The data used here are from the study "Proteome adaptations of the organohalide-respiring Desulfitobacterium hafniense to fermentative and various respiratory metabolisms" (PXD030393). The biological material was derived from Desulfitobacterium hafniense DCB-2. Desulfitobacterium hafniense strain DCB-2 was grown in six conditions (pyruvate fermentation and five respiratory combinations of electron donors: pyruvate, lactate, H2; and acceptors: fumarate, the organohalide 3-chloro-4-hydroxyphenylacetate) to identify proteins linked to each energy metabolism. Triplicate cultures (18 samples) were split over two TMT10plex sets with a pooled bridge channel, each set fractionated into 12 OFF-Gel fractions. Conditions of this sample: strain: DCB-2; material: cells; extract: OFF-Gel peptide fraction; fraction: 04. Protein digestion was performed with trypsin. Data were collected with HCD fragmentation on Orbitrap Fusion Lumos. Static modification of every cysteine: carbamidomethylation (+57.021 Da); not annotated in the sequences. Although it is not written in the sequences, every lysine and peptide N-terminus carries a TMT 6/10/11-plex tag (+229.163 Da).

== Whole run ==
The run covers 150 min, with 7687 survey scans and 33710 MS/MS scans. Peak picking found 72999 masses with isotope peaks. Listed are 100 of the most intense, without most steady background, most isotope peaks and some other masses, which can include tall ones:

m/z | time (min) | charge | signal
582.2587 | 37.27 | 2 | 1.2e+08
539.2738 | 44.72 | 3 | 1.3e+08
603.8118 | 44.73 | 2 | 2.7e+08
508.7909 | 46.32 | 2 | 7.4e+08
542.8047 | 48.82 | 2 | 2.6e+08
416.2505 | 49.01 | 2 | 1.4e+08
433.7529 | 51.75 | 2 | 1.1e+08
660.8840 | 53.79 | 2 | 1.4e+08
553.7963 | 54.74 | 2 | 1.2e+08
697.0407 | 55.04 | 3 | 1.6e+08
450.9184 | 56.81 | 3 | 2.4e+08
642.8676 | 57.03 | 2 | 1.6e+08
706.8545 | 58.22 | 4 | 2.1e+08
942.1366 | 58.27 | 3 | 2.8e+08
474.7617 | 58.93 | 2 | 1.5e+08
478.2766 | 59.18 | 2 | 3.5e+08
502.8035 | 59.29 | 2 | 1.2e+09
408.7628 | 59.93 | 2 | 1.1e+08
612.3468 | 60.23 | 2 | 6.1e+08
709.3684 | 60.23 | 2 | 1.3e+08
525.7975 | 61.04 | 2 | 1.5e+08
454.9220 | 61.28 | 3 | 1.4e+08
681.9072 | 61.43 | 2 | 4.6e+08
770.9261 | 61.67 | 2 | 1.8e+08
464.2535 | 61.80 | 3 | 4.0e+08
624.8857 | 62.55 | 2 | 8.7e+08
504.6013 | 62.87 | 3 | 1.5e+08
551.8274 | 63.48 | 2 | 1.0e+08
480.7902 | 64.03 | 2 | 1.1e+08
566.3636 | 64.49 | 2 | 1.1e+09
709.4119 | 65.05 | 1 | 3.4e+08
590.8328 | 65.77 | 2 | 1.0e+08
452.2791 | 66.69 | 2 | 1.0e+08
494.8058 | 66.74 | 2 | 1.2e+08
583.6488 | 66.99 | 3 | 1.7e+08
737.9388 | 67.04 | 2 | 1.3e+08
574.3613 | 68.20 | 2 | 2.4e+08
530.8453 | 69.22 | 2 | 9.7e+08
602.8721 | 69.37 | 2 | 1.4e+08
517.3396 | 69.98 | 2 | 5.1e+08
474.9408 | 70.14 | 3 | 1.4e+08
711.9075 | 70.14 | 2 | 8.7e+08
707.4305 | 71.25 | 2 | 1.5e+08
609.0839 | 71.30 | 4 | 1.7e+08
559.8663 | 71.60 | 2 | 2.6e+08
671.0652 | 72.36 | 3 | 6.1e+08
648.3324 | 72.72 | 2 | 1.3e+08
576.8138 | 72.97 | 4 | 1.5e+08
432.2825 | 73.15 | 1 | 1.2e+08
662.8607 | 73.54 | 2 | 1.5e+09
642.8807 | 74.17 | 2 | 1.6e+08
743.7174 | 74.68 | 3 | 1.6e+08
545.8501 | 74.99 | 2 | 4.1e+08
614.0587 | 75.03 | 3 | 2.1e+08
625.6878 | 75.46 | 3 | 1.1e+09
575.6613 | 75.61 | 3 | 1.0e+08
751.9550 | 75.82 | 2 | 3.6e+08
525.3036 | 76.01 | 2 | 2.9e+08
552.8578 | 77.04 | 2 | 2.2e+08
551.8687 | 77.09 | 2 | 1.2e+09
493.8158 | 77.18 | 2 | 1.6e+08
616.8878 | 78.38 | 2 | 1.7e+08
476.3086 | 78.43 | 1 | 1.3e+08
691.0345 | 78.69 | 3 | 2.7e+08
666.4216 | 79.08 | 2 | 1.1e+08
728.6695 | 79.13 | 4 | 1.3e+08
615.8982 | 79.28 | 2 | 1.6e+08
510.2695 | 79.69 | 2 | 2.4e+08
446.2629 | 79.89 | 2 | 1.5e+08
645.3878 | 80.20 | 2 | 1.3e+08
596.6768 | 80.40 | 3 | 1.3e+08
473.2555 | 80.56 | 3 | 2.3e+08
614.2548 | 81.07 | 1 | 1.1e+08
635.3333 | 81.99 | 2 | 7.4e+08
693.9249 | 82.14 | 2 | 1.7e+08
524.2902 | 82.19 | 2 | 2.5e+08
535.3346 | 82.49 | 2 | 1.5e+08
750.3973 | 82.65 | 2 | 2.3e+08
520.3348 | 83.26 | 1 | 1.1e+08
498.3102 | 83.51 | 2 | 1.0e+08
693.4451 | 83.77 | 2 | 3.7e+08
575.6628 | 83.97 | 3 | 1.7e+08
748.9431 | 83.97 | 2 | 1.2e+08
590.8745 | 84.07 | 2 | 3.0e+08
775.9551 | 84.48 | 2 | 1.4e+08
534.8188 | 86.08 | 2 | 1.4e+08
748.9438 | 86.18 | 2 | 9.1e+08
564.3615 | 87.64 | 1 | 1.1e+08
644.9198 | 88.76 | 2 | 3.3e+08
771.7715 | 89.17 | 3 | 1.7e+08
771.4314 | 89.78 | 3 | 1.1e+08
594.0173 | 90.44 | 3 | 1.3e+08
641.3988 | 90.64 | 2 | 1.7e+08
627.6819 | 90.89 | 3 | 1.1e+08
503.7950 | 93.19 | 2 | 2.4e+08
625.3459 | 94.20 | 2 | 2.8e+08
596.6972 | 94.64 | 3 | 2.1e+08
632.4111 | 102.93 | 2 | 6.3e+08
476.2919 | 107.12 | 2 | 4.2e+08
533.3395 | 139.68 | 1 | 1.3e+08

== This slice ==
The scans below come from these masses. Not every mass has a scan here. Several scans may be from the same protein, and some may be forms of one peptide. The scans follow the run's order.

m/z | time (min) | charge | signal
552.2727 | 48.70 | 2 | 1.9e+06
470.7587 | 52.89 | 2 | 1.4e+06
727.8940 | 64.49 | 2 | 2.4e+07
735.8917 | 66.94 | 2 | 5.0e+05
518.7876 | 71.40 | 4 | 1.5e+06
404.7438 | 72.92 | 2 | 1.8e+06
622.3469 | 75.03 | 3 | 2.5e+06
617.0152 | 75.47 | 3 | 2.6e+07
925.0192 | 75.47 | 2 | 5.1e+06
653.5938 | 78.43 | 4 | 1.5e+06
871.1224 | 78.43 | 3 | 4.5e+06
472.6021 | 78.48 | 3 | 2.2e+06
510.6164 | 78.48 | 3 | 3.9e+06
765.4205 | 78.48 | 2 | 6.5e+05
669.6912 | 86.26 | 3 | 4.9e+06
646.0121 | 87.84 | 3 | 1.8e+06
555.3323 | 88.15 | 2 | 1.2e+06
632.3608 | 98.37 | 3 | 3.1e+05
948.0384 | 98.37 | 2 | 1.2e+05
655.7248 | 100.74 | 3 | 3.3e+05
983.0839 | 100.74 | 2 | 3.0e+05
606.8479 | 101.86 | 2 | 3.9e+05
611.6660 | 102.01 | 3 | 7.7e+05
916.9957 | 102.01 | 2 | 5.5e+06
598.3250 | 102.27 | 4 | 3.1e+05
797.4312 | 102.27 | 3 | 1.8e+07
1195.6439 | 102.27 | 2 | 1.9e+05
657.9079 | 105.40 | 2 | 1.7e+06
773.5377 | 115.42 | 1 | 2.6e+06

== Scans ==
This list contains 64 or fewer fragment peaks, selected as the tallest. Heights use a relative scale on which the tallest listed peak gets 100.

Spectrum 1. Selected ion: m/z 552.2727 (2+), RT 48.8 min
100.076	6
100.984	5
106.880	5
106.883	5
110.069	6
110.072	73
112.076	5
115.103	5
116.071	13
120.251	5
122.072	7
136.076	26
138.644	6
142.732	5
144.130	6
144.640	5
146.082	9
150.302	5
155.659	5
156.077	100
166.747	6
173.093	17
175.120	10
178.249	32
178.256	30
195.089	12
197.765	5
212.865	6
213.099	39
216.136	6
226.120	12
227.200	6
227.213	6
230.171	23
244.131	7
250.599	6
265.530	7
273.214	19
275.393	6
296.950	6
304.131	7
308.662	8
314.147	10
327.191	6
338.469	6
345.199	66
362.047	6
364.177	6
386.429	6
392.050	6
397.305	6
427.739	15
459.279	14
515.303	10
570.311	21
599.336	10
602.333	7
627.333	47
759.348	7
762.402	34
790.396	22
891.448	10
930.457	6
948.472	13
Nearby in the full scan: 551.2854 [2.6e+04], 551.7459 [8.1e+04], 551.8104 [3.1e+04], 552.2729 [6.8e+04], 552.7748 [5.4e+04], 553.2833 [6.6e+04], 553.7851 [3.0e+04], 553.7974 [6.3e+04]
Labelled peaks:
- 156.077: y1 +H
- 213.099: y2 +G
- 314.147: y3 +T
- 759.348: y7
- 345.199: b1 +D
- 570.311: b3 +PQ
- 627.333: b4 +G
- 790.396: b5 +Y
- 891.448: b6 +T
- 948.472: b7 +G
- 195.089: y2-H2O
- 930.457: b7-H2O
- 599.336: a4
- 762.402: a5
- 226.120: internal PQ
- 110.072: H immonium
- 136.076: Y immonium
- 230.171: cleaved tag
Rank 1: DPQGYTGH, confident, 98%
Protein: CoA-substrate-specific enzyme activase (Dhaf_2933, B8FYN3)

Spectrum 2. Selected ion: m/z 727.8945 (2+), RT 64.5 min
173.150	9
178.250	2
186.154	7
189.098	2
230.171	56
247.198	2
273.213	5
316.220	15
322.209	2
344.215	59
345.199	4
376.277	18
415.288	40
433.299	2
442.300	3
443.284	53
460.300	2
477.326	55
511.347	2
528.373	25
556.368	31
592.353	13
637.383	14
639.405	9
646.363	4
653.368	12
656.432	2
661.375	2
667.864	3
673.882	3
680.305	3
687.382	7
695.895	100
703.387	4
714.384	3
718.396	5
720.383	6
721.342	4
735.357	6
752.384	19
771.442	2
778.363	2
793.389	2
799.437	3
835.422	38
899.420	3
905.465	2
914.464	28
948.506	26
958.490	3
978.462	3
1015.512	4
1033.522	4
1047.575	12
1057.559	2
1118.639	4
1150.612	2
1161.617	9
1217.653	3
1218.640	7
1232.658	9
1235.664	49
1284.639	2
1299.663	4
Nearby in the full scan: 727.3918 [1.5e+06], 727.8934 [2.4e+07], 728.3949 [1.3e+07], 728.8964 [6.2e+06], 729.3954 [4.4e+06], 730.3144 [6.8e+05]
Labelled peaks:
- 376.277: y1 +K
- 477.326: y2 +T
- 592.353: y3 +D
- 752.384: y4 +C
- 899.420: y5 +M(+15.99)
- 344.215: b1 +N
- 443.284: b2 +V
- 556.368: b3 +I
- 978.462: b6 +M(+15.99)CD
- 460.300: y2-NH3
- 735.357: y4-NH3
- 835.422: y5-CH4SO
- 948.506: y6-CH4SO
- 1047.575: y7-CH4SO
- 639.405: b4-CH4SO
- 799.437: b5-CH4SO
- 914.464: b6-CH4SO
- 1015.512: b7-CH4SO
- 316.220: a1
- 415.288: a2
- 528.373: a3
- 695.895: parent-CH4SO++
- 230.171: cleaved tag
Rank 1: NVIM(+15.99)CDTK, confident, 99%
Protein: Malate dehydrogenase (Oxaloacetate-decarboxylating) (NADP(+)) (Dhaf_3085, B8G047)

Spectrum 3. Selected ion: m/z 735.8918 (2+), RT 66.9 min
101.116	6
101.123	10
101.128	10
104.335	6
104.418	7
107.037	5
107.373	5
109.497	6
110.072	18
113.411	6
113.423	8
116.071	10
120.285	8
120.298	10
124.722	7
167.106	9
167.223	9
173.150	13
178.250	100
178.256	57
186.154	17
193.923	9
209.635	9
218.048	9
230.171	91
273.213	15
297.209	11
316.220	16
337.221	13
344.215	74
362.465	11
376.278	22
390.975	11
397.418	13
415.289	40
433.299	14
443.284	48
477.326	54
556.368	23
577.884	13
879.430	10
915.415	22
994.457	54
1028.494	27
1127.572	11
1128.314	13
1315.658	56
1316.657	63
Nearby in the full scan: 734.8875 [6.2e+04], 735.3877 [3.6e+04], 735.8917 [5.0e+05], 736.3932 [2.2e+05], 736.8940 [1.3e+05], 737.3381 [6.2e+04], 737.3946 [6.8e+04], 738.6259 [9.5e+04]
Relative to scan 2, the neutral mass is about 15.99 Da heavier. Recurring here: scan 2's b1, b2, b3, y1 and y2. Shifted by that mass: scan 2's b6 to 994.457, y5 to 915.415.
Labelled peaks:
- 376.278: y1 +K
- 477.326: y2 +T
- 915.415: y5 +M(+31.99)CD
- 1028.494: y6 +I
- 1127.572: y7 +V
- 344.215: b1 +N
- 443.284: b2 +V
- 556.368: b3 +I
- 879.430: b5 +M(+31.99)C
- 994.457: b6 +D
- 316.220: a1
- 415.289: a2
- 230.171: cleaved tag
Rank 1: NVIM(+31.99)CDTK, fairly confident, 90%
Protein: Malate dehydrogenase (Oxaloacetate-decarboxylating) (NADP(+)) (Dhaf_3085, B8G047)

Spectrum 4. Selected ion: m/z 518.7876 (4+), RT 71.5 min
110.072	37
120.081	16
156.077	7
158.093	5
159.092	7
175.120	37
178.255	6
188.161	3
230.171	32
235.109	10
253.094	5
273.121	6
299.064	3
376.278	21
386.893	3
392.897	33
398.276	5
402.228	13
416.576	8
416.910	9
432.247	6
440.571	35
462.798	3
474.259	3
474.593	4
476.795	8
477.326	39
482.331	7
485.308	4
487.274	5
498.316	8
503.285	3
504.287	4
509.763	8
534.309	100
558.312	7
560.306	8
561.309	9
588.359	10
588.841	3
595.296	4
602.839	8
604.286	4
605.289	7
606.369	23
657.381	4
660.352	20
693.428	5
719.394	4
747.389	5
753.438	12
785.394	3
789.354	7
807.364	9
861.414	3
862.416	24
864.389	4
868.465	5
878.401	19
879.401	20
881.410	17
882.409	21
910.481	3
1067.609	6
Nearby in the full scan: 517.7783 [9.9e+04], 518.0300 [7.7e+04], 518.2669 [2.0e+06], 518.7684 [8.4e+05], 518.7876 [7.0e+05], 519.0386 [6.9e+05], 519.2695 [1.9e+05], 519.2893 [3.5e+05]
Labelled peaks:
- 376.278: y1 +K
- 477.326: y2 +T
- 606.369: y3 +E
- 753.438: y4 +F
- 868.465: y5 +D
- 476.795: b6++
- 1067.609: b7 +D
- 534.309: b7++
- 602.839: b8++ +H
- 402.228: b8+++
- 660.352: b9++ +D
- 440.571: b9+++
- 588.359: y3-H2O
- 482.331: b2-NH3
- 693.428: b4-NH3
- 253.094: internal DH
- 110.072: H immonium
- 120.081: F immonium
- 230.171: cleaved tag
Rank 1: LRPNIEDHDFETK, confident, 99%
Protein: Translation initiation factor IF-3 (infC, B8FZK0)

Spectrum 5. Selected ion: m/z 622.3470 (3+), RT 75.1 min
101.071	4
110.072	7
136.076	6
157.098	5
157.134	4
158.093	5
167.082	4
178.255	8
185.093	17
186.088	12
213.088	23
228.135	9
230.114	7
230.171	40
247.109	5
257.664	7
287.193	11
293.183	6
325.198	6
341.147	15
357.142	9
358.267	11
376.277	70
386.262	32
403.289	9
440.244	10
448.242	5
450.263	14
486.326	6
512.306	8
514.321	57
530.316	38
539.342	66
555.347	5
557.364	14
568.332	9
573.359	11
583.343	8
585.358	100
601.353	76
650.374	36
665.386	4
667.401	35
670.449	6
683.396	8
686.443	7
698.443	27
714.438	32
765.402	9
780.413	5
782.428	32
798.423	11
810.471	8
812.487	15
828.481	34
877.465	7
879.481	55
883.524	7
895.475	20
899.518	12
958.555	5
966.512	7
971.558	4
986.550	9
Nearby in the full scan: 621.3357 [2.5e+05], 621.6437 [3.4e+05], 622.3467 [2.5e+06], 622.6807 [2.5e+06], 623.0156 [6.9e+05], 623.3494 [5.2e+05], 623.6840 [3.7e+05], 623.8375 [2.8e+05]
Labelled peaks: no ion series assigned
Rank 1: no peptide assigned

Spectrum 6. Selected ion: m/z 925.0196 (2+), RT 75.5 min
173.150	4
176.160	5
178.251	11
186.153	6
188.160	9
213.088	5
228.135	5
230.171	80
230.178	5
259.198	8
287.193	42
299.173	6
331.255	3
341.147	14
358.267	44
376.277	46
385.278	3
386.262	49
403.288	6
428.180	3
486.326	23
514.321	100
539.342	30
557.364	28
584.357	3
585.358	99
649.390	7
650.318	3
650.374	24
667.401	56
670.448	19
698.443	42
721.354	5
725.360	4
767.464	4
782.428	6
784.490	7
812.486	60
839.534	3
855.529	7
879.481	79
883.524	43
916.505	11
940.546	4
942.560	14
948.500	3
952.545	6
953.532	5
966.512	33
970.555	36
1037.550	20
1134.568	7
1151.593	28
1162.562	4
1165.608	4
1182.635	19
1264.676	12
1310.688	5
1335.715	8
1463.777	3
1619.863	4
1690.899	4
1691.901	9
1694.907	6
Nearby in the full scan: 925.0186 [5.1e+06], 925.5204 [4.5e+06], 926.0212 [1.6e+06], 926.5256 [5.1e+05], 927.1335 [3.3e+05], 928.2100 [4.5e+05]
Labelled peaks:
- 376.277: y1 +K
- 539.342: y2 +Y
- 667.401: y3 +Q
- 782.428: y4 +D
- 879.481: y5 +P
- 966.512: y6 +S
- 1037.550: y7 +A
- 1151.593: y8 +N
- 1264.676: y9 +I
- 1335.715: y10 +A
- 1463.777: y11 +Q
- 287.193: b1 +G
- 386.262: b2 +V
- 514.321: b3 +Q
- 585.358: b4 +A
- 698.443: b5 +I
- 812.486: b6 +N
- 883.524: b7 +A
- 970.555: b8 +S
- 1182.635: b10 +PD
- 1310.688: b11 +Q
- 649.390: y3-H2O
- 650.374: y3-NH3
- 948.500: y6-H2O
- 1134.568: y8-NH3
- 952.545: b8-H2O
- 953.532: b8-NH3
- 1165.608: b10-NH3
- 259.198: a1
- 358.267: a2
- 486.326: a3
- 557.364: a4
- 670.448: a5
- 784.490: a6
- 855.529: a7
- 942.560: a8
- 916.505: parent-NH3++
- 213.088: internal PD
- 228.135: internal VQ
- 299.173: internal VQA
- 341.147: internal PDQ
- 428.180: internal SPDQ
- 230.171: cleaved tag
Rank 1: GVQAINASPDQYK, confident, 99%
Protein: NMT1/THI5 like domain protein (Dhaf_2659, B8FW73)

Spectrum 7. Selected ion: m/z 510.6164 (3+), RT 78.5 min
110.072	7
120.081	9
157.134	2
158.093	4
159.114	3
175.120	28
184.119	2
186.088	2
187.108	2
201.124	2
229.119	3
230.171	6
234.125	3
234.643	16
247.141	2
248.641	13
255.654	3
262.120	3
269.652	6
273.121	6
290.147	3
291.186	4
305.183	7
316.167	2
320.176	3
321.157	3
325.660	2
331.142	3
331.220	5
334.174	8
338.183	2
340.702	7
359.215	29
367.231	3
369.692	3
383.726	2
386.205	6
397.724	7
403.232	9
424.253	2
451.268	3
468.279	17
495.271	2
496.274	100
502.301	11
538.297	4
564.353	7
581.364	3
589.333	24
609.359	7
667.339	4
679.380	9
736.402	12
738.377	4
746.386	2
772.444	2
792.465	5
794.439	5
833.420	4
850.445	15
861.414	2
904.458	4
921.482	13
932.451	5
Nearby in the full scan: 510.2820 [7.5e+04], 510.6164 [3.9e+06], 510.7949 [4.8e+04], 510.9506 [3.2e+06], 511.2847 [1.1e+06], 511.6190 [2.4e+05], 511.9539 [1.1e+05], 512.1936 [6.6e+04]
Labelled peaks:
- 175.120: y1 +R
- 290.147: y2 +D
- 403.232: y3 +L
- 502.301: y4 +V
- 589.333: y5 +S
- 736.402: y6 +F
- 850.445: y7 +N
- 921.482: y8 +A
- 359.215: b1 +E
- 496.274: b2 +H
- 248.641: b2++
- 609.359: b3 +I
- 305.183: b3++
- 340.702: b4++ +A
- 794.439: b5 +N
- 397.724: b5++
- 158.093: y1-NH3
- 273.121: y2-NH3
- 386.205: y3-NH3
- 833.420: y7-NH3
- 904.458: y8-NH3
- 331.220: a1
- 468.279: a2
- 581.364: a3
- 159.114: internal SV-CO
- 186.088: internal AN
- 187.108: internal SV
- 201.124: internal LD-CO
- 229.119: internal LD
- 234.125: internal NF-CO
- 262.120: internal NF
- 110.072: H immonium
- 120.081: F immonium
- 230.171: cleaved tag
Rank 1: EHIANFSVLDR, confident, 99%
Protein: Putative GTP-binding protein (Dhaf_0124, B8FZB0)

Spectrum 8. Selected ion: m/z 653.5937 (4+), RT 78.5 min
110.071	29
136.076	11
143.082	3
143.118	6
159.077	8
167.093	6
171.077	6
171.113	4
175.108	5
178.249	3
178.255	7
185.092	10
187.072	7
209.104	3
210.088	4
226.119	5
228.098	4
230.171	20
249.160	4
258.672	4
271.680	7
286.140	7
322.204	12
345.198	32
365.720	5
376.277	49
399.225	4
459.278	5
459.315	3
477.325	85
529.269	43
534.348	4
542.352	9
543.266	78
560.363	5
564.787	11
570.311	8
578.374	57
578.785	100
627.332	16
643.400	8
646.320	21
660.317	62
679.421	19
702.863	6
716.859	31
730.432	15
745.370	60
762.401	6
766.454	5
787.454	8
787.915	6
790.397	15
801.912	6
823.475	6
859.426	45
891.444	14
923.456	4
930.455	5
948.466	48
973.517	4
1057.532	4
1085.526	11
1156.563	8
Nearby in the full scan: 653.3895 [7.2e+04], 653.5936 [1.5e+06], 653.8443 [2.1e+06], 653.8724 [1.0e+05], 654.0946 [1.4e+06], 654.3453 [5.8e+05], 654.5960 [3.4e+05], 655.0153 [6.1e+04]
Relative to scan 1, this peptide measures about 1507.81 Da heavier. Shared peaks include scan 1's b1, b3, b4, b5, b6 and b7.
Labelled peaks:
- 376.277: y1 +K
- 477.325: y2 +T
- 578.374: y3 +T
- 679.421: y4 +T
- 766.454: y5 +S
- 823.475: y6 +G
- 345.198: b1 +D
- 570.311: b3 +PQ
- 627.332: b4 +G
- 790.397: b5 +Y
- 891.444: b6 +T
- 948.466: b7 +G
- 1085.526: b8 +H
- 543.266: b8++
- 1156.563: b9 +A
- 578.785: b9++
- 660.317: b10++ +Y
- 716.859: b11++ +L
- 745.370: b12++ +G
- 801.912: b13++ +I
- 859.426: b14++ +D
- 923.456: b16++ +AG
- 459.315: y2-H2O
- 560.363: y3-H2O
- 930.455: b7-H2O
- 762.401: a5
- 1057.532: a8
- 143.118: internal LG-CO
- 159.077: internal TG
- 171.113: internal LG
- 187.072: internal DA
- 209.104: internal HA
- 226.119: internal PQ
- 286.140: internal GID
- 399.225: internal LGID
- 110.071: H immonium
- 136.076: Y immonium
- 230.171: cleaved tag
Rank 1: DPQGYTGHAYLGIDAGSTTTK, confident, 99%
Protein: CoA-substrate-specific enzyme activase (Dhaf_2933, B8FYN3)

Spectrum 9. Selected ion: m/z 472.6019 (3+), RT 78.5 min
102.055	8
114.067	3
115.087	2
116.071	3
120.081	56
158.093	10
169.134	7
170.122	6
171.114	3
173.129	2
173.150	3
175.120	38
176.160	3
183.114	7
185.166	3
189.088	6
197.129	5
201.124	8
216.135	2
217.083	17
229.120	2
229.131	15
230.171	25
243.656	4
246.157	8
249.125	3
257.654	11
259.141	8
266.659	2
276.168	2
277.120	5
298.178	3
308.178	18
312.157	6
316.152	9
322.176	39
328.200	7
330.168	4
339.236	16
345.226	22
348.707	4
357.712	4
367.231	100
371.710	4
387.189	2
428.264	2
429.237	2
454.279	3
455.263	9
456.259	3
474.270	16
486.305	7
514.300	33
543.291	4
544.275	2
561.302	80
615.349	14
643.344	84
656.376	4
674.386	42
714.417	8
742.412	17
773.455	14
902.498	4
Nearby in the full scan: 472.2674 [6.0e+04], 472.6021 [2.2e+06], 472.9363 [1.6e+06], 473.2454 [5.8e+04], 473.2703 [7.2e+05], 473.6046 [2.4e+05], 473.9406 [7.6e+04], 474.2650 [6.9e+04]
Labelled peaks:
- 175.120: y1 +R
- 246.157: y2 +A
- 345.226: y3 +V
- 474.270: y4 +E
- 561.302: y5 +S
- 674.386: y6 +L
- 773.455: y7 +V
- 902.498: y8 +E
- 367.231: b1 +H
- 514.300: b2 +F
- 257.654: b2++
- 643.344: b3 +E
- 322.176: b3++
- 742.412: b4 +V
- 371.710: b4++
- 158.093: y1-NH3
- 229.131: y2-NH3
- 328.200: y3-NH3
- 456.259: y4-H2O
- 543.291: y5-H2O
- 544.275: y5-NH3
- 656.376: y6-H2O
- 339.236: a1
- 486.305: a2
- 615.349: a3
- 714.417: a4
- 171.114: internal VA
- 173.129: internal LS-CO
- 183.114: internal LS-H2O
- 189.088: internal SE-CO
- 201.124: internal LS
- 217.083: internal SE
- 229.120: internal EV
- 249.125: internal FE-CO
- 277.120: internal FE
- 312.157: internal LSE-H2O
- 316.152: internal SEV
- 330.168: internal LSE
- 387.189: internal SEVA
- 429.237: internal EVLS
- 102.055: E immonium
- 120.081: F immonium
- 230.171: cleaved tag
Rank 1: HFEVLSEVAR, confident, 99%
Protein: Cytoplasmic chaperone TorD family protein (Dhaf_4691, B8FXT7)

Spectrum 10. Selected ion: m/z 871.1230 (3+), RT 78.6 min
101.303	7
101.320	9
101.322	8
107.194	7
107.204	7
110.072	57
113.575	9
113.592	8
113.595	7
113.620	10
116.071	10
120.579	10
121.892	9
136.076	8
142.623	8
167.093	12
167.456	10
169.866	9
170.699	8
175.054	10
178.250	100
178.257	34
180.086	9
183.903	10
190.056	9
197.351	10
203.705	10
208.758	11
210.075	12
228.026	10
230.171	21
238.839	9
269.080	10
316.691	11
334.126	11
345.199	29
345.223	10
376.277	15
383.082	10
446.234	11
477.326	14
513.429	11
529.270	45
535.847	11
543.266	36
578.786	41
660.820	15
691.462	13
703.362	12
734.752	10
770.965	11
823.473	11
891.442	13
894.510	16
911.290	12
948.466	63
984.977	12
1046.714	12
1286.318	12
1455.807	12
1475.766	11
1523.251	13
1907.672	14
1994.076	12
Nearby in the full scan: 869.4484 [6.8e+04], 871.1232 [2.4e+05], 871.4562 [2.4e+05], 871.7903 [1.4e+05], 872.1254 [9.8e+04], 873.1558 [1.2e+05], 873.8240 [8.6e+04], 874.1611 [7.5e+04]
The same neutral mass as scan 8, at another charge and at about the same time. Recurring here: that scan's b1, b6, b7, b8++, b9++, y1, y2 and y6.
Labelled peaks:
- 376.277: y1 +K
- 477.326: y2 +T
- 823.473: y6
- 894.510: y7 +A
- 1455.807: y12
- 345.199: b1 +D
- 891.442: b6
- 948.466: b7 +G
- 543.266: b8++ +H
- 578.786: b9++ +A
- 110.072: H immonium
- 136.076: Y immonium
- 230.171: cleaved tag
Rank 1: DPQGYTGHAYLGIDAGSTTTK, fairly confident, 90%
Protein: CoA-substrate-specific enzyme activase (Dhaf_2933, B8FYN3)

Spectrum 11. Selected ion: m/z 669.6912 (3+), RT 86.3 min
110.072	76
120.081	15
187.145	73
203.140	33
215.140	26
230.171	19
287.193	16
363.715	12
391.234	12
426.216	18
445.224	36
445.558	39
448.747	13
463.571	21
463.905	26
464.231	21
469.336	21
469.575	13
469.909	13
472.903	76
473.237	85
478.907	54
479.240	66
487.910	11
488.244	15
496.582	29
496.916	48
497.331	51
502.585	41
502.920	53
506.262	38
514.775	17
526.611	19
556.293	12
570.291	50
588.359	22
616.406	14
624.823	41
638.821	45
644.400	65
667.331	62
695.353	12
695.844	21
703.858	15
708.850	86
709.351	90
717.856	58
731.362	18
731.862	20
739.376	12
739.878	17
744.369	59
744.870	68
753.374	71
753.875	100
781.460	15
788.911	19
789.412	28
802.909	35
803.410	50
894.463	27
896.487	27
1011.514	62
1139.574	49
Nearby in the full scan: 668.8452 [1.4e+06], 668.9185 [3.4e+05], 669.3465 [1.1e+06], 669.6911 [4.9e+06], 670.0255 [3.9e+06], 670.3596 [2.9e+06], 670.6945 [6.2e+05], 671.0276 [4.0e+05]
Labelled peaks:
- 203.140: y2 +LA
- 556.293: y11++
- 287.193: b1 +G
- 497.331: b3 +PI
- 644.400: b4 +F
- 781.460: b5 +H
- 391.234: b5++
- 896.487: b6 +D
- 448.747: b6++
- 1011.514: b7 +D
- 506.262: b7++
- 1139.574: b8 +Q
- 570.291: b8++
- 638.821: b9++ +H
- 667.331: b10++ +G
- 717.856: b11++ +T
- 753.374: b12++ +A
- 802.909: b13++ +V
- 803.410: y15-H2O++
- 708.850: b11-H2O++
- 744.369: b12-H2O++
- 894.463: b15-NH3++
- 469.336: a3
- 616.406: a4
- 187.145: internal TL-CO
- 215.140: internal TL
- 110.072: H immonium
- 120.081: F immonium
- 230.171: cleaved tag
- 709.351: b11-H2O++ iso1
- 744.870: b12-H2O++ iso1
- 753.875: b12++ iso1
Rank 1: GPIFHDDQHGTAVVTLA, confident, 99%
Protein: Malate dehydrogenase (Oxaloacetate-decarboxylating) (NADP(+)) (Dhaf_3085, B8G047)

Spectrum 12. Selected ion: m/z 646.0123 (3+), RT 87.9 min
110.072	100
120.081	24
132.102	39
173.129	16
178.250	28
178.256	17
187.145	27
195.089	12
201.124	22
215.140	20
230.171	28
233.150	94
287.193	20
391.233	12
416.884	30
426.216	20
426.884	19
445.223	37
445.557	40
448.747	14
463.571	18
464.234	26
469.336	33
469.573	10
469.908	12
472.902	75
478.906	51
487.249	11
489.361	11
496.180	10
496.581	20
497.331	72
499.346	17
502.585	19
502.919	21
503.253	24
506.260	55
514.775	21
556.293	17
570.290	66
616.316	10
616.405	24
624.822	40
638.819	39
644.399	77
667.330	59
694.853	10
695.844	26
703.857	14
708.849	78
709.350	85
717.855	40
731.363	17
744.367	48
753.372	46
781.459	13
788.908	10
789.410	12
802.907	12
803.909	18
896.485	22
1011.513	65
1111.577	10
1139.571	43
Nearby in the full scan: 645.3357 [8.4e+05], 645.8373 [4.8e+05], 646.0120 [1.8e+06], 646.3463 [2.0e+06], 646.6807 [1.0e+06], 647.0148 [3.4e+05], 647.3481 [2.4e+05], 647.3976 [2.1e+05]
Against scan 11, the neutral mass is about 71.04 Da lighter. The peaks in common include that scan's b7++, b8, b8++, b9++, b10++, b11++, b12++ and b13++. Shifted by that mass: that scan's y2 to 132.102 (y1 here).
Labelled peaks:
- 132.102: y1 +L
- 233.150: y2 +T
- 287.193: b1 +G
- 497.331: b3 +PI
- 644.399: b4 +F
- 781.459: b5 +H
- 391.233: b5++
- 896.485: b6 +D
- 448.747: b6++
- 1011.513: b7 +D
- 506.260: b7++
- 1139.571: b8 +Q
- 570.290: b8++
- 638.819: b9++ +H
- 667.330: b10++ +G
- 717.855: b11++ +T
- 753.372: b12++ +A
- 802.907: b13++ +V
- 215.140: y2-H2O
- 708.849: b11-H2O++
- 744.367: b12-H2O++
- 469.336: a3
- 616.405: a4
- 1111.577: a8
- 173.129: internal VT-CO
- 195.089: internal HG
- 201.124: internal VT
- 496.180: internal HDDQ
- 110.072: H immonium
- 120.081: F immonium
- 230.171: cleaved tag
- 709.350: b11-H2O++ iso1
Rank 1: GPIFHDDQHGTAVVTL, confident, 99%
Protein: Malate dehydrogenase (Oxaloacetate-decarboxylating) (NADP(+)) (Dhaf_3085, B8G047)

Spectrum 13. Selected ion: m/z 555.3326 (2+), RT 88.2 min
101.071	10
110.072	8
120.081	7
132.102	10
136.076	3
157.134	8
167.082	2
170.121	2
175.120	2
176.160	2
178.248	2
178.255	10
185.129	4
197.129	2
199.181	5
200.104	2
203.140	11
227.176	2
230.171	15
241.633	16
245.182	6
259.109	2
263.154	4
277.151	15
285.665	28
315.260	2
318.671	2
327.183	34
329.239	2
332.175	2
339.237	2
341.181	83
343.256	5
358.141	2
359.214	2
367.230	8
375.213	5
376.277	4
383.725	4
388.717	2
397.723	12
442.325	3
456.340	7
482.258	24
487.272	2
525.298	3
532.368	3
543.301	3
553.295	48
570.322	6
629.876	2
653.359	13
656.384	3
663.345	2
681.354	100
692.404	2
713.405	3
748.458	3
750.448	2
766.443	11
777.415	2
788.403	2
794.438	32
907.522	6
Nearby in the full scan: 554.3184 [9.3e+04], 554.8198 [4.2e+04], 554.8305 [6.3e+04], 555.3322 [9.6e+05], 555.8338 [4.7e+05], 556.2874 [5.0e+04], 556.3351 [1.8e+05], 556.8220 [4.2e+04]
Labelled peaks:
- 132.102: y1 +L
- 203.140: y2 +A
- 367.230: b1 +H
- 482.258: b2 +D
- 553.295: b3 +A
- 681.354: b4 +Q
- 341.181: b4++
- 794.438: b5 +L
- 397.723: b5++
- 907.522: b6 +L
- 185.129: y2-H2O
- 663.345: b4-H2O
- 332.175: b4-H2O++
- 777.415: b5-NH3
- 388.717: b5-H2O++
- 339.237: a1
- 525.298: a3
- 653.359: a4
- 766.443: a5
- 199.181: internal LL-CO
- 200.104: internal AQ
- 227.176: internal LL
- 101.071: Q immonium
- 110.072: H immonium
- 230.171: cleaved tag
Rank 1: HDAQLLAL, confident, 99%
Protein: Putative signal transduction protein with CBS and DRTGG domains (Dhaf_2409, B8FTK3)

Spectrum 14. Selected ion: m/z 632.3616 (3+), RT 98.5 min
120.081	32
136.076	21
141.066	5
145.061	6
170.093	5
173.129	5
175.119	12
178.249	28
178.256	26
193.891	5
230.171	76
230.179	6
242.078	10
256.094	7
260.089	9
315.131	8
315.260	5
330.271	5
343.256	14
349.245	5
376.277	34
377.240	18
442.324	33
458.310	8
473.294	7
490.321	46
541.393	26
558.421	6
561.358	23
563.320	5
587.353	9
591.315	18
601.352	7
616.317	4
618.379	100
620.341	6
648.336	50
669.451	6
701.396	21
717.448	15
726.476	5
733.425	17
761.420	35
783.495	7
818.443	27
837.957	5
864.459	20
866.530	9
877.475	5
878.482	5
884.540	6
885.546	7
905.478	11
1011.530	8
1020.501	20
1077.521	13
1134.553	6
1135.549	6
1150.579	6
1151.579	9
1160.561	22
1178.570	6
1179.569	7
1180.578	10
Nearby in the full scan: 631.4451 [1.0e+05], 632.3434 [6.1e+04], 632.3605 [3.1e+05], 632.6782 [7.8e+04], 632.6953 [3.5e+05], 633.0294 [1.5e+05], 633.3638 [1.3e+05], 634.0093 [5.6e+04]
Labelled peaks:
- 175.119: y1 +R
- 458.310: y4 +AVL
- 587.353: y5 +E
- 701.396: y6 +N
- 864.459: y7 +Y
- 1011.530: y8 +F
- 343.256: b1 +I
- 442.324: b2 +V
- 541.393: b3 +V
- 669.451: b4 +Q
- 726.476: b5 +G
- 783.495: b6 +G
- 884.540: b7 +T
- 1151.579: y10-H2O
- 866.530: b7-H2O
- 315.260: a1
- 315.131: internal NEA
- 120.081: F immonium
- 136.076: Y immonium
- 230.171: cleaved tag
Rank 1: IVVQGGTFYNEAVLR, confident, 99%
Protein: CoA-substrate-specific enzyme activase (Dhaf_2933, B8FYN3)

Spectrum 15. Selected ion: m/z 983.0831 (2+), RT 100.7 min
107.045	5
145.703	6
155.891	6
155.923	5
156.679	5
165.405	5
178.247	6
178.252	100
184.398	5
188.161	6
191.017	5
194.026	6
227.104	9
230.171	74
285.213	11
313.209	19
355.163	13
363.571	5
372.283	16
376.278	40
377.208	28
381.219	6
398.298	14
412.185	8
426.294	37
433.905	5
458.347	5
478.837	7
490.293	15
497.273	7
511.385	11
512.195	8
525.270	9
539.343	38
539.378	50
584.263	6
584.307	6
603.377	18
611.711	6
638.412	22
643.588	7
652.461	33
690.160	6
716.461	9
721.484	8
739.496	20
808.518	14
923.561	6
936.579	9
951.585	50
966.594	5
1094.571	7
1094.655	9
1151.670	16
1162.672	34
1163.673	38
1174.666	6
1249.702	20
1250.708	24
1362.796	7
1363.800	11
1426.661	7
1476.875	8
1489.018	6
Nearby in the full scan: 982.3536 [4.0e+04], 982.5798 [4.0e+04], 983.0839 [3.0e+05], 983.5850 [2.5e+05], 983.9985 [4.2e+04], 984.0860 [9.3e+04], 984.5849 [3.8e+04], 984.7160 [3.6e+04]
Labelled peaks:
- 376.278: y1 +K
- 539.343: y2 +Y
- 638.412: y3 +V
- 808.518: y5 +GI
- 936.579: y6 +Q
- 1162.672: y8 +PE
- 1249.702: y9 +S
- 1362.796: y10 +L
- 377.208: b1 +M(+15.99)
- 490.293: b2 +I
- 603.377: b3 +I
- 716.461: b4 +L
- 426.294: b2-CH4SO
- 539.378: b3-CH4SO
- 652.461: b4-CH4SO
- 739.496: b5-CH4SO
- 355.163: internal PEQ
- 412.185: internal PEQG
- 525.270: internal PEQGI
- 230.171: cleaved tag
- 1163.673: y8 iso1
- 1250.708: y9 iso1
- 1363.800: y10 iso1
Rank 1: M(+15.99)IILSPEQGIVYK, confident, 99%
Protein: CoA-substrate-specific enzyme activase (Dhaf_2933, B8FYN3)

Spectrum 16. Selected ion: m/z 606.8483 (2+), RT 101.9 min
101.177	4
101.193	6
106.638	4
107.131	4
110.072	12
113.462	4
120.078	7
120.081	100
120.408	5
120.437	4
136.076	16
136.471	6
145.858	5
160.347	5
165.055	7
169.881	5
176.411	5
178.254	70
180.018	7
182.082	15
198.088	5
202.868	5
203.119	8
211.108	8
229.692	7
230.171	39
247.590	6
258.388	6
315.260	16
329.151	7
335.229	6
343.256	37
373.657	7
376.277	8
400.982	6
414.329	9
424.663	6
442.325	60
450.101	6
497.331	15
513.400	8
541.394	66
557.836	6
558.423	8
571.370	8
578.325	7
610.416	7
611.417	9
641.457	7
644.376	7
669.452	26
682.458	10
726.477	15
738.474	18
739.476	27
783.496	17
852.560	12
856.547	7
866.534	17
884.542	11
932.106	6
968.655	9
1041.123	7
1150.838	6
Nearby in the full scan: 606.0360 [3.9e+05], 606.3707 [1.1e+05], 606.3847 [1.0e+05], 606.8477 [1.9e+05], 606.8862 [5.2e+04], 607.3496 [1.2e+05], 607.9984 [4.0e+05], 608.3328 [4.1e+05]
Relative to scan 14, this peptide measures about 682.38 Da lighter. The peaks in common include that scan's b1, b2, b3, b4, b5, b6 and b7. Shifted by that mass: scan 14's y7 to 182.082 (y1 here), y8 to 329.151 (y2 here).
Labelled peaks:
- 182.082: y1 +Y
- 329.151: y2 +F
- 343.256: b1 +I
- 442.325: b2 +V
- 541.394: b3 +V
- 669.452: b4 +Q
- 726.477: b5 +G
- 783.496: b6 +G
- 884.542: b7 +T
- 866.534: b7-H2O
- 315.260: a1
- 414.329: a2
- 513.400: a3
- 641.457: a4
- 856.547: a7
- 120.081: F immonium
- 136.076: Y immonium
- 230.171: cleaved tag
Rank 1: IVVQGGTFY, confident, 99%
Protein: CoA-substrate-specific enzyme activase (Dhaf_2933, B8FYN3)

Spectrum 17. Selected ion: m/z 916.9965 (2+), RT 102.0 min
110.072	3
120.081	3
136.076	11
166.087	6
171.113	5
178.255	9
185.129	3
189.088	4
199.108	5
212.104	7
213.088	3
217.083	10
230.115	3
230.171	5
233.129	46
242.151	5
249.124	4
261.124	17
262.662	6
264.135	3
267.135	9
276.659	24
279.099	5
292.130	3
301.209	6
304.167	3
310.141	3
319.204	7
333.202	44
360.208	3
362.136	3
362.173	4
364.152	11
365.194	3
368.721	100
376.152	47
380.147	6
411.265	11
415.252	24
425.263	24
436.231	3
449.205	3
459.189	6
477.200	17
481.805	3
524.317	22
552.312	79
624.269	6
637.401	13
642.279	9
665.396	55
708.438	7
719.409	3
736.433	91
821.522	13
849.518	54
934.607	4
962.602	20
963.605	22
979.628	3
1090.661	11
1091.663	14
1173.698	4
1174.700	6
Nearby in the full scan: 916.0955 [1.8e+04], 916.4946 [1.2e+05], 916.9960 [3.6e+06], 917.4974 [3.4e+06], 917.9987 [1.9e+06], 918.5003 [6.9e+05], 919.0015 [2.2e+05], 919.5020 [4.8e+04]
Labelled peaks:
- 166.087: y1 +F
- 267.135: y2 +T
- 642.279: y5 +PYD
- 301.209: b1 +A
- 415.252: b2 +N
- 552.312: b3 +H
- 665.396: b4 +L
- 736.433: b5 +A
- 849.518: b6 +I
- 962.602: b7 +I
- 481.805: b7++
- 1090.661: b8 +Q
- 249.124: y2-H2O
- 364.152: y3-H2O
- 624.269: y5-H2O
- 719.409: b5-NH3
- 1173.698: b9-H2O
- 524.317: a3
- 637.401: a4
- 708.438: a5
- 821.522: a6
- 934.607: a7
- 171.113: internal TP-CO
- 185.129: internal LA
- 189.088: internal DT-CO
- 199.108: internal TP
- 212.104: internal QT-H2O
- 217.083: internal DT
- 230.115: internal QT
- 233.129: internal PY-CO
- 242.151: internal IQ
- 261.124: internal PY
- 279.099: internal YD
- 362.136: internal YDT-H2O
- 362.173: internal TPY
- 365.194: internal NHL
- 376.152: internal PYD
- 380.147: internal YDT
- 436.231: internal NHLA
- 477.200: internal TPYD
- 110.072: H immonium
- 120.081: F immonium
- 136.076: Y immonium
- 230.171: cleaved tag
- 963.605: b7 iso1
- 1091.663: b8 iso1
Rank 1: ANHLAIIQTPYDTF, confident, 99%
Protein: Putative signal transduction protein with CBS and DRTGG domains (Dhaf_2409, B8FTK3)

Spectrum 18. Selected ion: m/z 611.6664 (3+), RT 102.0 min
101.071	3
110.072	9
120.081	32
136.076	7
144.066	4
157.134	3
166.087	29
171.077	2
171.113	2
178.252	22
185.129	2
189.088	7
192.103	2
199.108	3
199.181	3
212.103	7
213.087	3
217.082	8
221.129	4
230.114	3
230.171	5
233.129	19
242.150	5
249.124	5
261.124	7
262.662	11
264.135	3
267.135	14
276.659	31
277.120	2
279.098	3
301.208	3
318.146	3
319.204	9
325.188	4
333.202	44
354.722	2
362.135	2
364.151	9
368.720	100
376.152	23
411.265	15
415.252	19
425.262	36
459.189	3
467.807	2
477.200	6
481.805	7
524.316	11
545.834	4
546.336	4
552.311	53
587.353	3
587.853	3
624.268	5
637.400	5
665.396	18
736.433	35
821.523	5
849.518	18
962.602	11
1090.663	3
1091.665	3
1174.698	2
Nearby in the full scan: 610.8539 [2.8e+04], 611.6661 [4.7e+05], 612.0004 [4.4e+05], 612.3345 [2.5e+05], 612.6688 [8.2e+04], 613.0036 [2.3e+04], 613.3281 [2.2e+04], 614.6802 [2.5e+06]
Same neutral mass as scan 17, in a different charge state and at about the same time. The peaks in common include scan 17's b4, b5, b6, b7, b7++, b8, y1 and y2.
Labelled peaks:
- 166.087: y1 +F
- 267.135: y2 +T
- 301.208: b1 +A
- 415.252: b2 +N
- 552.311: b3 +H
- 276.659: b3++
- 665.396: b4 +L
- 333.202: b4++
- 736.433: b5 +A
- 368.720: b5++
- 849.518: b6 +I
- 425.262: b6++
- 962.602: b7 +I
- 481.805: b7++
- 1090.663: b8 +Q
- 545.834: b8++
- 249.124: y2-H2O
- 364.151: y3-H2O
- 624.268: y5-H2O
- 587.353: b9-H2O++
- 524.316: a3
- 637.400: a4
- 821.523: a6
- 157.134: internal LA-CO
- 171.113: internal TP-CO
- 185.129: internal LA
- 189.088: internal DT-CO
- 199.108: internal TP
- 212.103: internal QT-H2O
- 217.082: internal DT
- 230.114: internal QT
- 233.129: internal PY-CO
- 242.150: internal IQ
- 261.124: internal PY
- 279.098: internal YD
- 376.152: internal PYD
- 477.200: internal TPYD
- 101.071: Q immonium
- 110.072: H immonium
- 120.081: F immonium
- 136.076: Y immonium
- 230.171: cleaved tag
- 546.336: b8++ iso1
- 587.853: b9-H2O++ iso1
- 1091.665: b8 iso1
Rank 1: ANHLAIIQTPYDTF, confident, 99%
Protein: Putative signal transduction protein with CBS and DRTGG domains (Dhaf_2409, B8FTK3)

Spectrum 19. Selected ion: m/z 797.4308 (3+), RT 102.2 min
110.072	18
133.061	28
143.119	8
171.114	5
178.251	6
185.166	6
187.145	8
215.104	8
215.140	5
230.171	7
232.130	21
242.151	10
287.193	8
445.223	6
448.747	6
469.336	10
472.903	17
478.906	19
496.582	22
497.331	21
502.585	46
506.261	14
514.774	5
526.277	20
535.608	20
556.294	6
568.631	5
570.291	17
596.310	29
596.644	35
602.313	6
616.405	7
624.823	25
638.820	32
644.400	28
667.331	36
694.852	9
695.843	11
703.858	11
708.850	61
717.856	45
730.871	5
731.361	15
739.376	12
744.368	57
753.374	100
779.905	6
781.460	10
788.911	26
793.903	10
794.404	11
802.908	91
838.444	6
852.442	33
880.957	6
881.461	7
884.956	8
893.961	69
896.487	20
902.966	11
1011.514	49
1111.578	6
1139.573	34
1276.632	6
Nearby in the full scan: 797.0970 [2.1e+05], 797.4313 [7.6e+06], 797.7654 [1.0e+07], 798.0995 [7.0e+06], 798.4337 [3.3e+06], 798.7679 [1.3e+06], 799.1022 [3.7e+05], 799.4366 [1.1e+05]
Against scan 11, the neutral mass is about 383.22 Da heavier. Recurring here: scan 11's b7++, b8, b8++, b9++, b10++, b11++, b12++ and b13++.
Labelled peaks:
- 133.061: y1 +N
- 232.130: y2 +V
- 287.193: b1 +G
- 497.331: b3 +PI
- 644.400: b4 +F
- 781.460: b5 +H
- 896.487: b6 +D
- 448.747: b6++
- 1011.514: b7 +D
- 506.261: b7++
- 1139.573: b8 +Q
- 570.291: b8++
- 1276.632: b9 +H
- 638.820: b9++
- 667.331: b10++ +G
- 717.856: b11++ +T
- 753.374: b12++ +A
- 802.908: b13++ +V
- 852.442: b14++ +V
- 902.966: b15++ +T
- 215.104: y2-NH3
- 708.850: b11-H2O++
- 744.368: b12-H2O++
- 793.903: b13-H2O++
- 893.961: b15-H2O++
- 469.336: a3
- 616.405: a4
- 1111.578: a8
- 143.119: internal AV-CO
- 171.114: internal AV
- 187.145: internal TL-CO
- 215.140: internal TL
- 242.151: internal LAG
- 110.072: H immonium
- 230.171: cleaved tag
- 794.404: b13-H2O++ iso1
Rank 1: GPIFHDDQHGTAVVTLAGLVN, confident, 99%
Protein: Malate dehydrogenase (Oxaloacetate-decarboxylating) (NADP(+)) (Dhaf_3085, B8G047)

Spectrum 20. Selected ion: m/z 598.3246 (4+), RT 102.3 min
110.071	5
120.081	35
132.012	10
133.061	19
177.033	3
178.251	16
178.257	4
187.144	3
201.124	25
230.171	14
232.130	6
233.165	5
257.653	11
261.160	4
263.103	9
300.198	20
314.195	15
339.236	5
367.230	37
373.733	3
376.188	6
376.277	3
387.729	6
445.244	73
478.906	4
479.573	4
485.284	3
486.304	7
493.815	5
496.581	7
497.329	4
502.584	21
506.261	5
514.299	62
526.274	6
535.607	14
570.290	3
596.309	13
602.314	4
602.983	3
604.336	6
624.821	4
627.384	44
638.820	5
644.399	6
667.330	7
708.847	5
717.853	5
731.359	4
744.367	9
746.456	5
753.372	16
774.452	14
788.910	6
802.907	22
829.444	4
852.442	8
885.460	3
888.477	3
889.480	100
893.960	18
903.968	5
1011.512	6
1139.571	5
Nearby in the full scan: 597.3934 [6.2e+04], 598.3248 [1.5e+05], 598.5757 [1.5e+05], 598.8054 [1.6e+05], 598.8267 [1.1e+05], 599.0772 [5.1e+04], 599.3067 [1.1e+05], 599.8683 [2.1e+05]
The same neutral mass as scan 19, in a different charge state and at about the same time. Shared peaks include that scan's b9++, b10++, b11++, b12++, b13++, b14++, y1 and y2.
Labelled peaks:
- 133.061: y1 +N
- 232.130: y2 +V
- 497.329: b3 +GPI
- 644.399: b4 +F
- 1011.512: b7 +HDD
- 506.261: b7++
- 1139.571: b8 +Q
- 570.290: b8++
- 638.820: b9++ +H
- 667.330: b10++ +G
- 717.853: b11++ +T
- 478.906: b11+++
- 753.372: b12++ +A
- 502.584: b12+++
- 802.907: b13++ +V
- 535.607: b13+++
- 852.442: b14++ +V
- 602.314: b15+++ +T
- 708.847: b11-H2O++
- 744.367: b12-H2O++
- 893.960: b15-H2O++
- 110.071: H immonium
- 120.081: F immonium
- 230.171: cleaved tag
Rank 1: GPIFHDDQHGTAVVTLAGLVN, confident, 99%
Protein: Malate dehydrogenase (Oxaloacetate-decarboxylating) (NADP(+)) (Dhaf_3085, B8G047)

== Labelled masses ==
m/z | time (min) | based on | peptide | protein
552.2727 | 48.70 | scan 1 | DPQGYTGH | CoA-substrate-specific enzyme activase (B8FYN3)
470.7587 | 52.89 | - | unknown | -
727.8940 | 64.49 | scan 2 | NVIM(+15.99)CDTK | Malate dehydrogenase (Oxaloacetate-decarboxylating) (NADP(+)) (B8G047)
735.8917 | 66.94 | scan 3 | NVIM(+31.99)CDTK | Malate dehydrogenase (Oxaloacetate-decarboxylating) (NADP(+)) (B8G047)
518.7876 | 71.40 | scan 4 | LRPNIEDHDFETK | infC
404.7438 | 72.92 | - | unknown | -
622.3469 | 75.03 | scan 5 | unknown | -
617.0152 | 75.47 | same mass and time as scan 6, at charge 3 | GVQAINASPDQYK | NMT1/THI5 like domain protein (B8FW73)
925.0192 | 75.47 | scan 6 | GVQAINASPDQYK | NMT1/THI5 like domain protein (B8FW73)
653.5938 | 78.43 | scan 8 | DPQGYTGHAYLGIDAGSTTTK | CoA-substrate-specific enzyme activase (B8FYN3)
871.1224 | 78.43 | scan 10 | DPQGYTGHAYLGIDAGSTTTK | CoA-substrate-specific enzyme activase (B8FYN3)
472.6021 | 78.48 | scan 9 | HFEVLSEVAR | Cytoplasmic chaperone TorD family protein (B8FXT7)
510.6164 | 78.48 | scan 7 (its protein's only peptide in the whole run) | EHIANFSVLDR | Putative GTP-binding protein (B8FZB0) (rests on one peptide)
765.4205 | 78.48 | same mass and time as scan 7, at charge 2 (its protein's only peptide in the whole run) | EHIANFSVLDR | Putative GTP-binding protein (B8FZB0) (rests on one peptide)
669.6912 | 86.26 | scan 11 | GPIFHDDQHGTAVVTLA | Malate dehydrogenase (Oxaloacetate-decarboxylating) (NADP(+)) (B8G047)
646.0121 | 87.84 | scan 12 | GPIFHDDQHGTAVVTL | Malate dehydrogenase (Oxaloacetate-decarboxylating) (NADP(+)) (B8G047)
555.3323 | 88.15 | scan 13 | HDAQLLAL | Putative signal transduction protein with CBS and DRTGG domains (B8FTK3)
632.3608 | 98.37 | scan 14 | IVVQGGTFYNEAVLR | CoA-substrate-specific enzyme activase (B8FYN3)
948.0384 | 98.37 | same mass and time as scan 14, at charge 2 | IVVQGGTFYNEAVLR | CoA-substrate-specific enzyme activase (B8FYN3)
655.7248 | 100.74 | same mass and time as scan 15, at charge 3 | M(+15.99)IILSPEQGIVYK | CoA-substrate-specific enzyme activase (B8FYN3)
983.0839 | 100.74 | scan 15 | M(+15.99)IILSPEQGIVYK | CoA-substrate-specific enzyme activase (B8FYN3)
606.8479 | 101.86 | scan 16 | IVVQGGTFY | CoA-substrate-specific enzyme activase (B8FYN3)
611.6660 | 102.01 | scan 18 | ANHLAIIQTPYDTF | Putative signal transduction protein with CBS and DRTGG domains (B8FTK3)
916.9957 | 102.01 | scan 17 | ANHLAIIQTPYDTF | Putative signal transduction protein with CBS and DRTGG domains (B8FTK3)
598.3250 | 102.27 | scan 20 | GPIFHDDQHGTAVVTLAGLVN | Malate dehydrogenase (Oxaloacetate-decarboxylating) (NADP(+)) (B8G047)
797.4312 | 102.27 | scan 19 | GPIFHDDQHGTAVVTLAGLVN | Malate dehydrogenase (Oxaloacetate-decarboxylating) (NADP(+)) (B8G047)
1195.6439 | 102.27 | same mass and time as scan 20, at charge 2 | GPIFHDDQHGTAVVTLAGLVN | Malate dehydrogenase (Oxaloacetate-decarboxylating) (NADP(+)) (B8G047)
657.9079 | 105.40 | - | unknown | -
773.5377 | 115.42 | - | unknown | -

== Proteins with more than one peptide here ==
- Scans 1, 8, 10, 14, 15 and 16: 5 peptides of CoA-substrate-specific enzyme activase (Dhaf_2933, B8FYN3). These scans cover residues 18-30, 312-332 and 534-548 of its 1415 residues.
- Scans 2, 3, 11, 12, 19 and 20: 4 peptides of Malate dehydrogenase (Oxaloacetate-decarboxylating) (NADP(+)) (Dhaf_3085, B8G047). These scans cover residues 159-179 and 216-223 of its 418 residues.
- Scans 13, 17 and 18: 2 peptides of Putative signal transduction protein with CBS and DRTGG domains (Dhaf_2409, B8FTK3). These scans cover residues 126-133 and 157-170 of its 437 residues.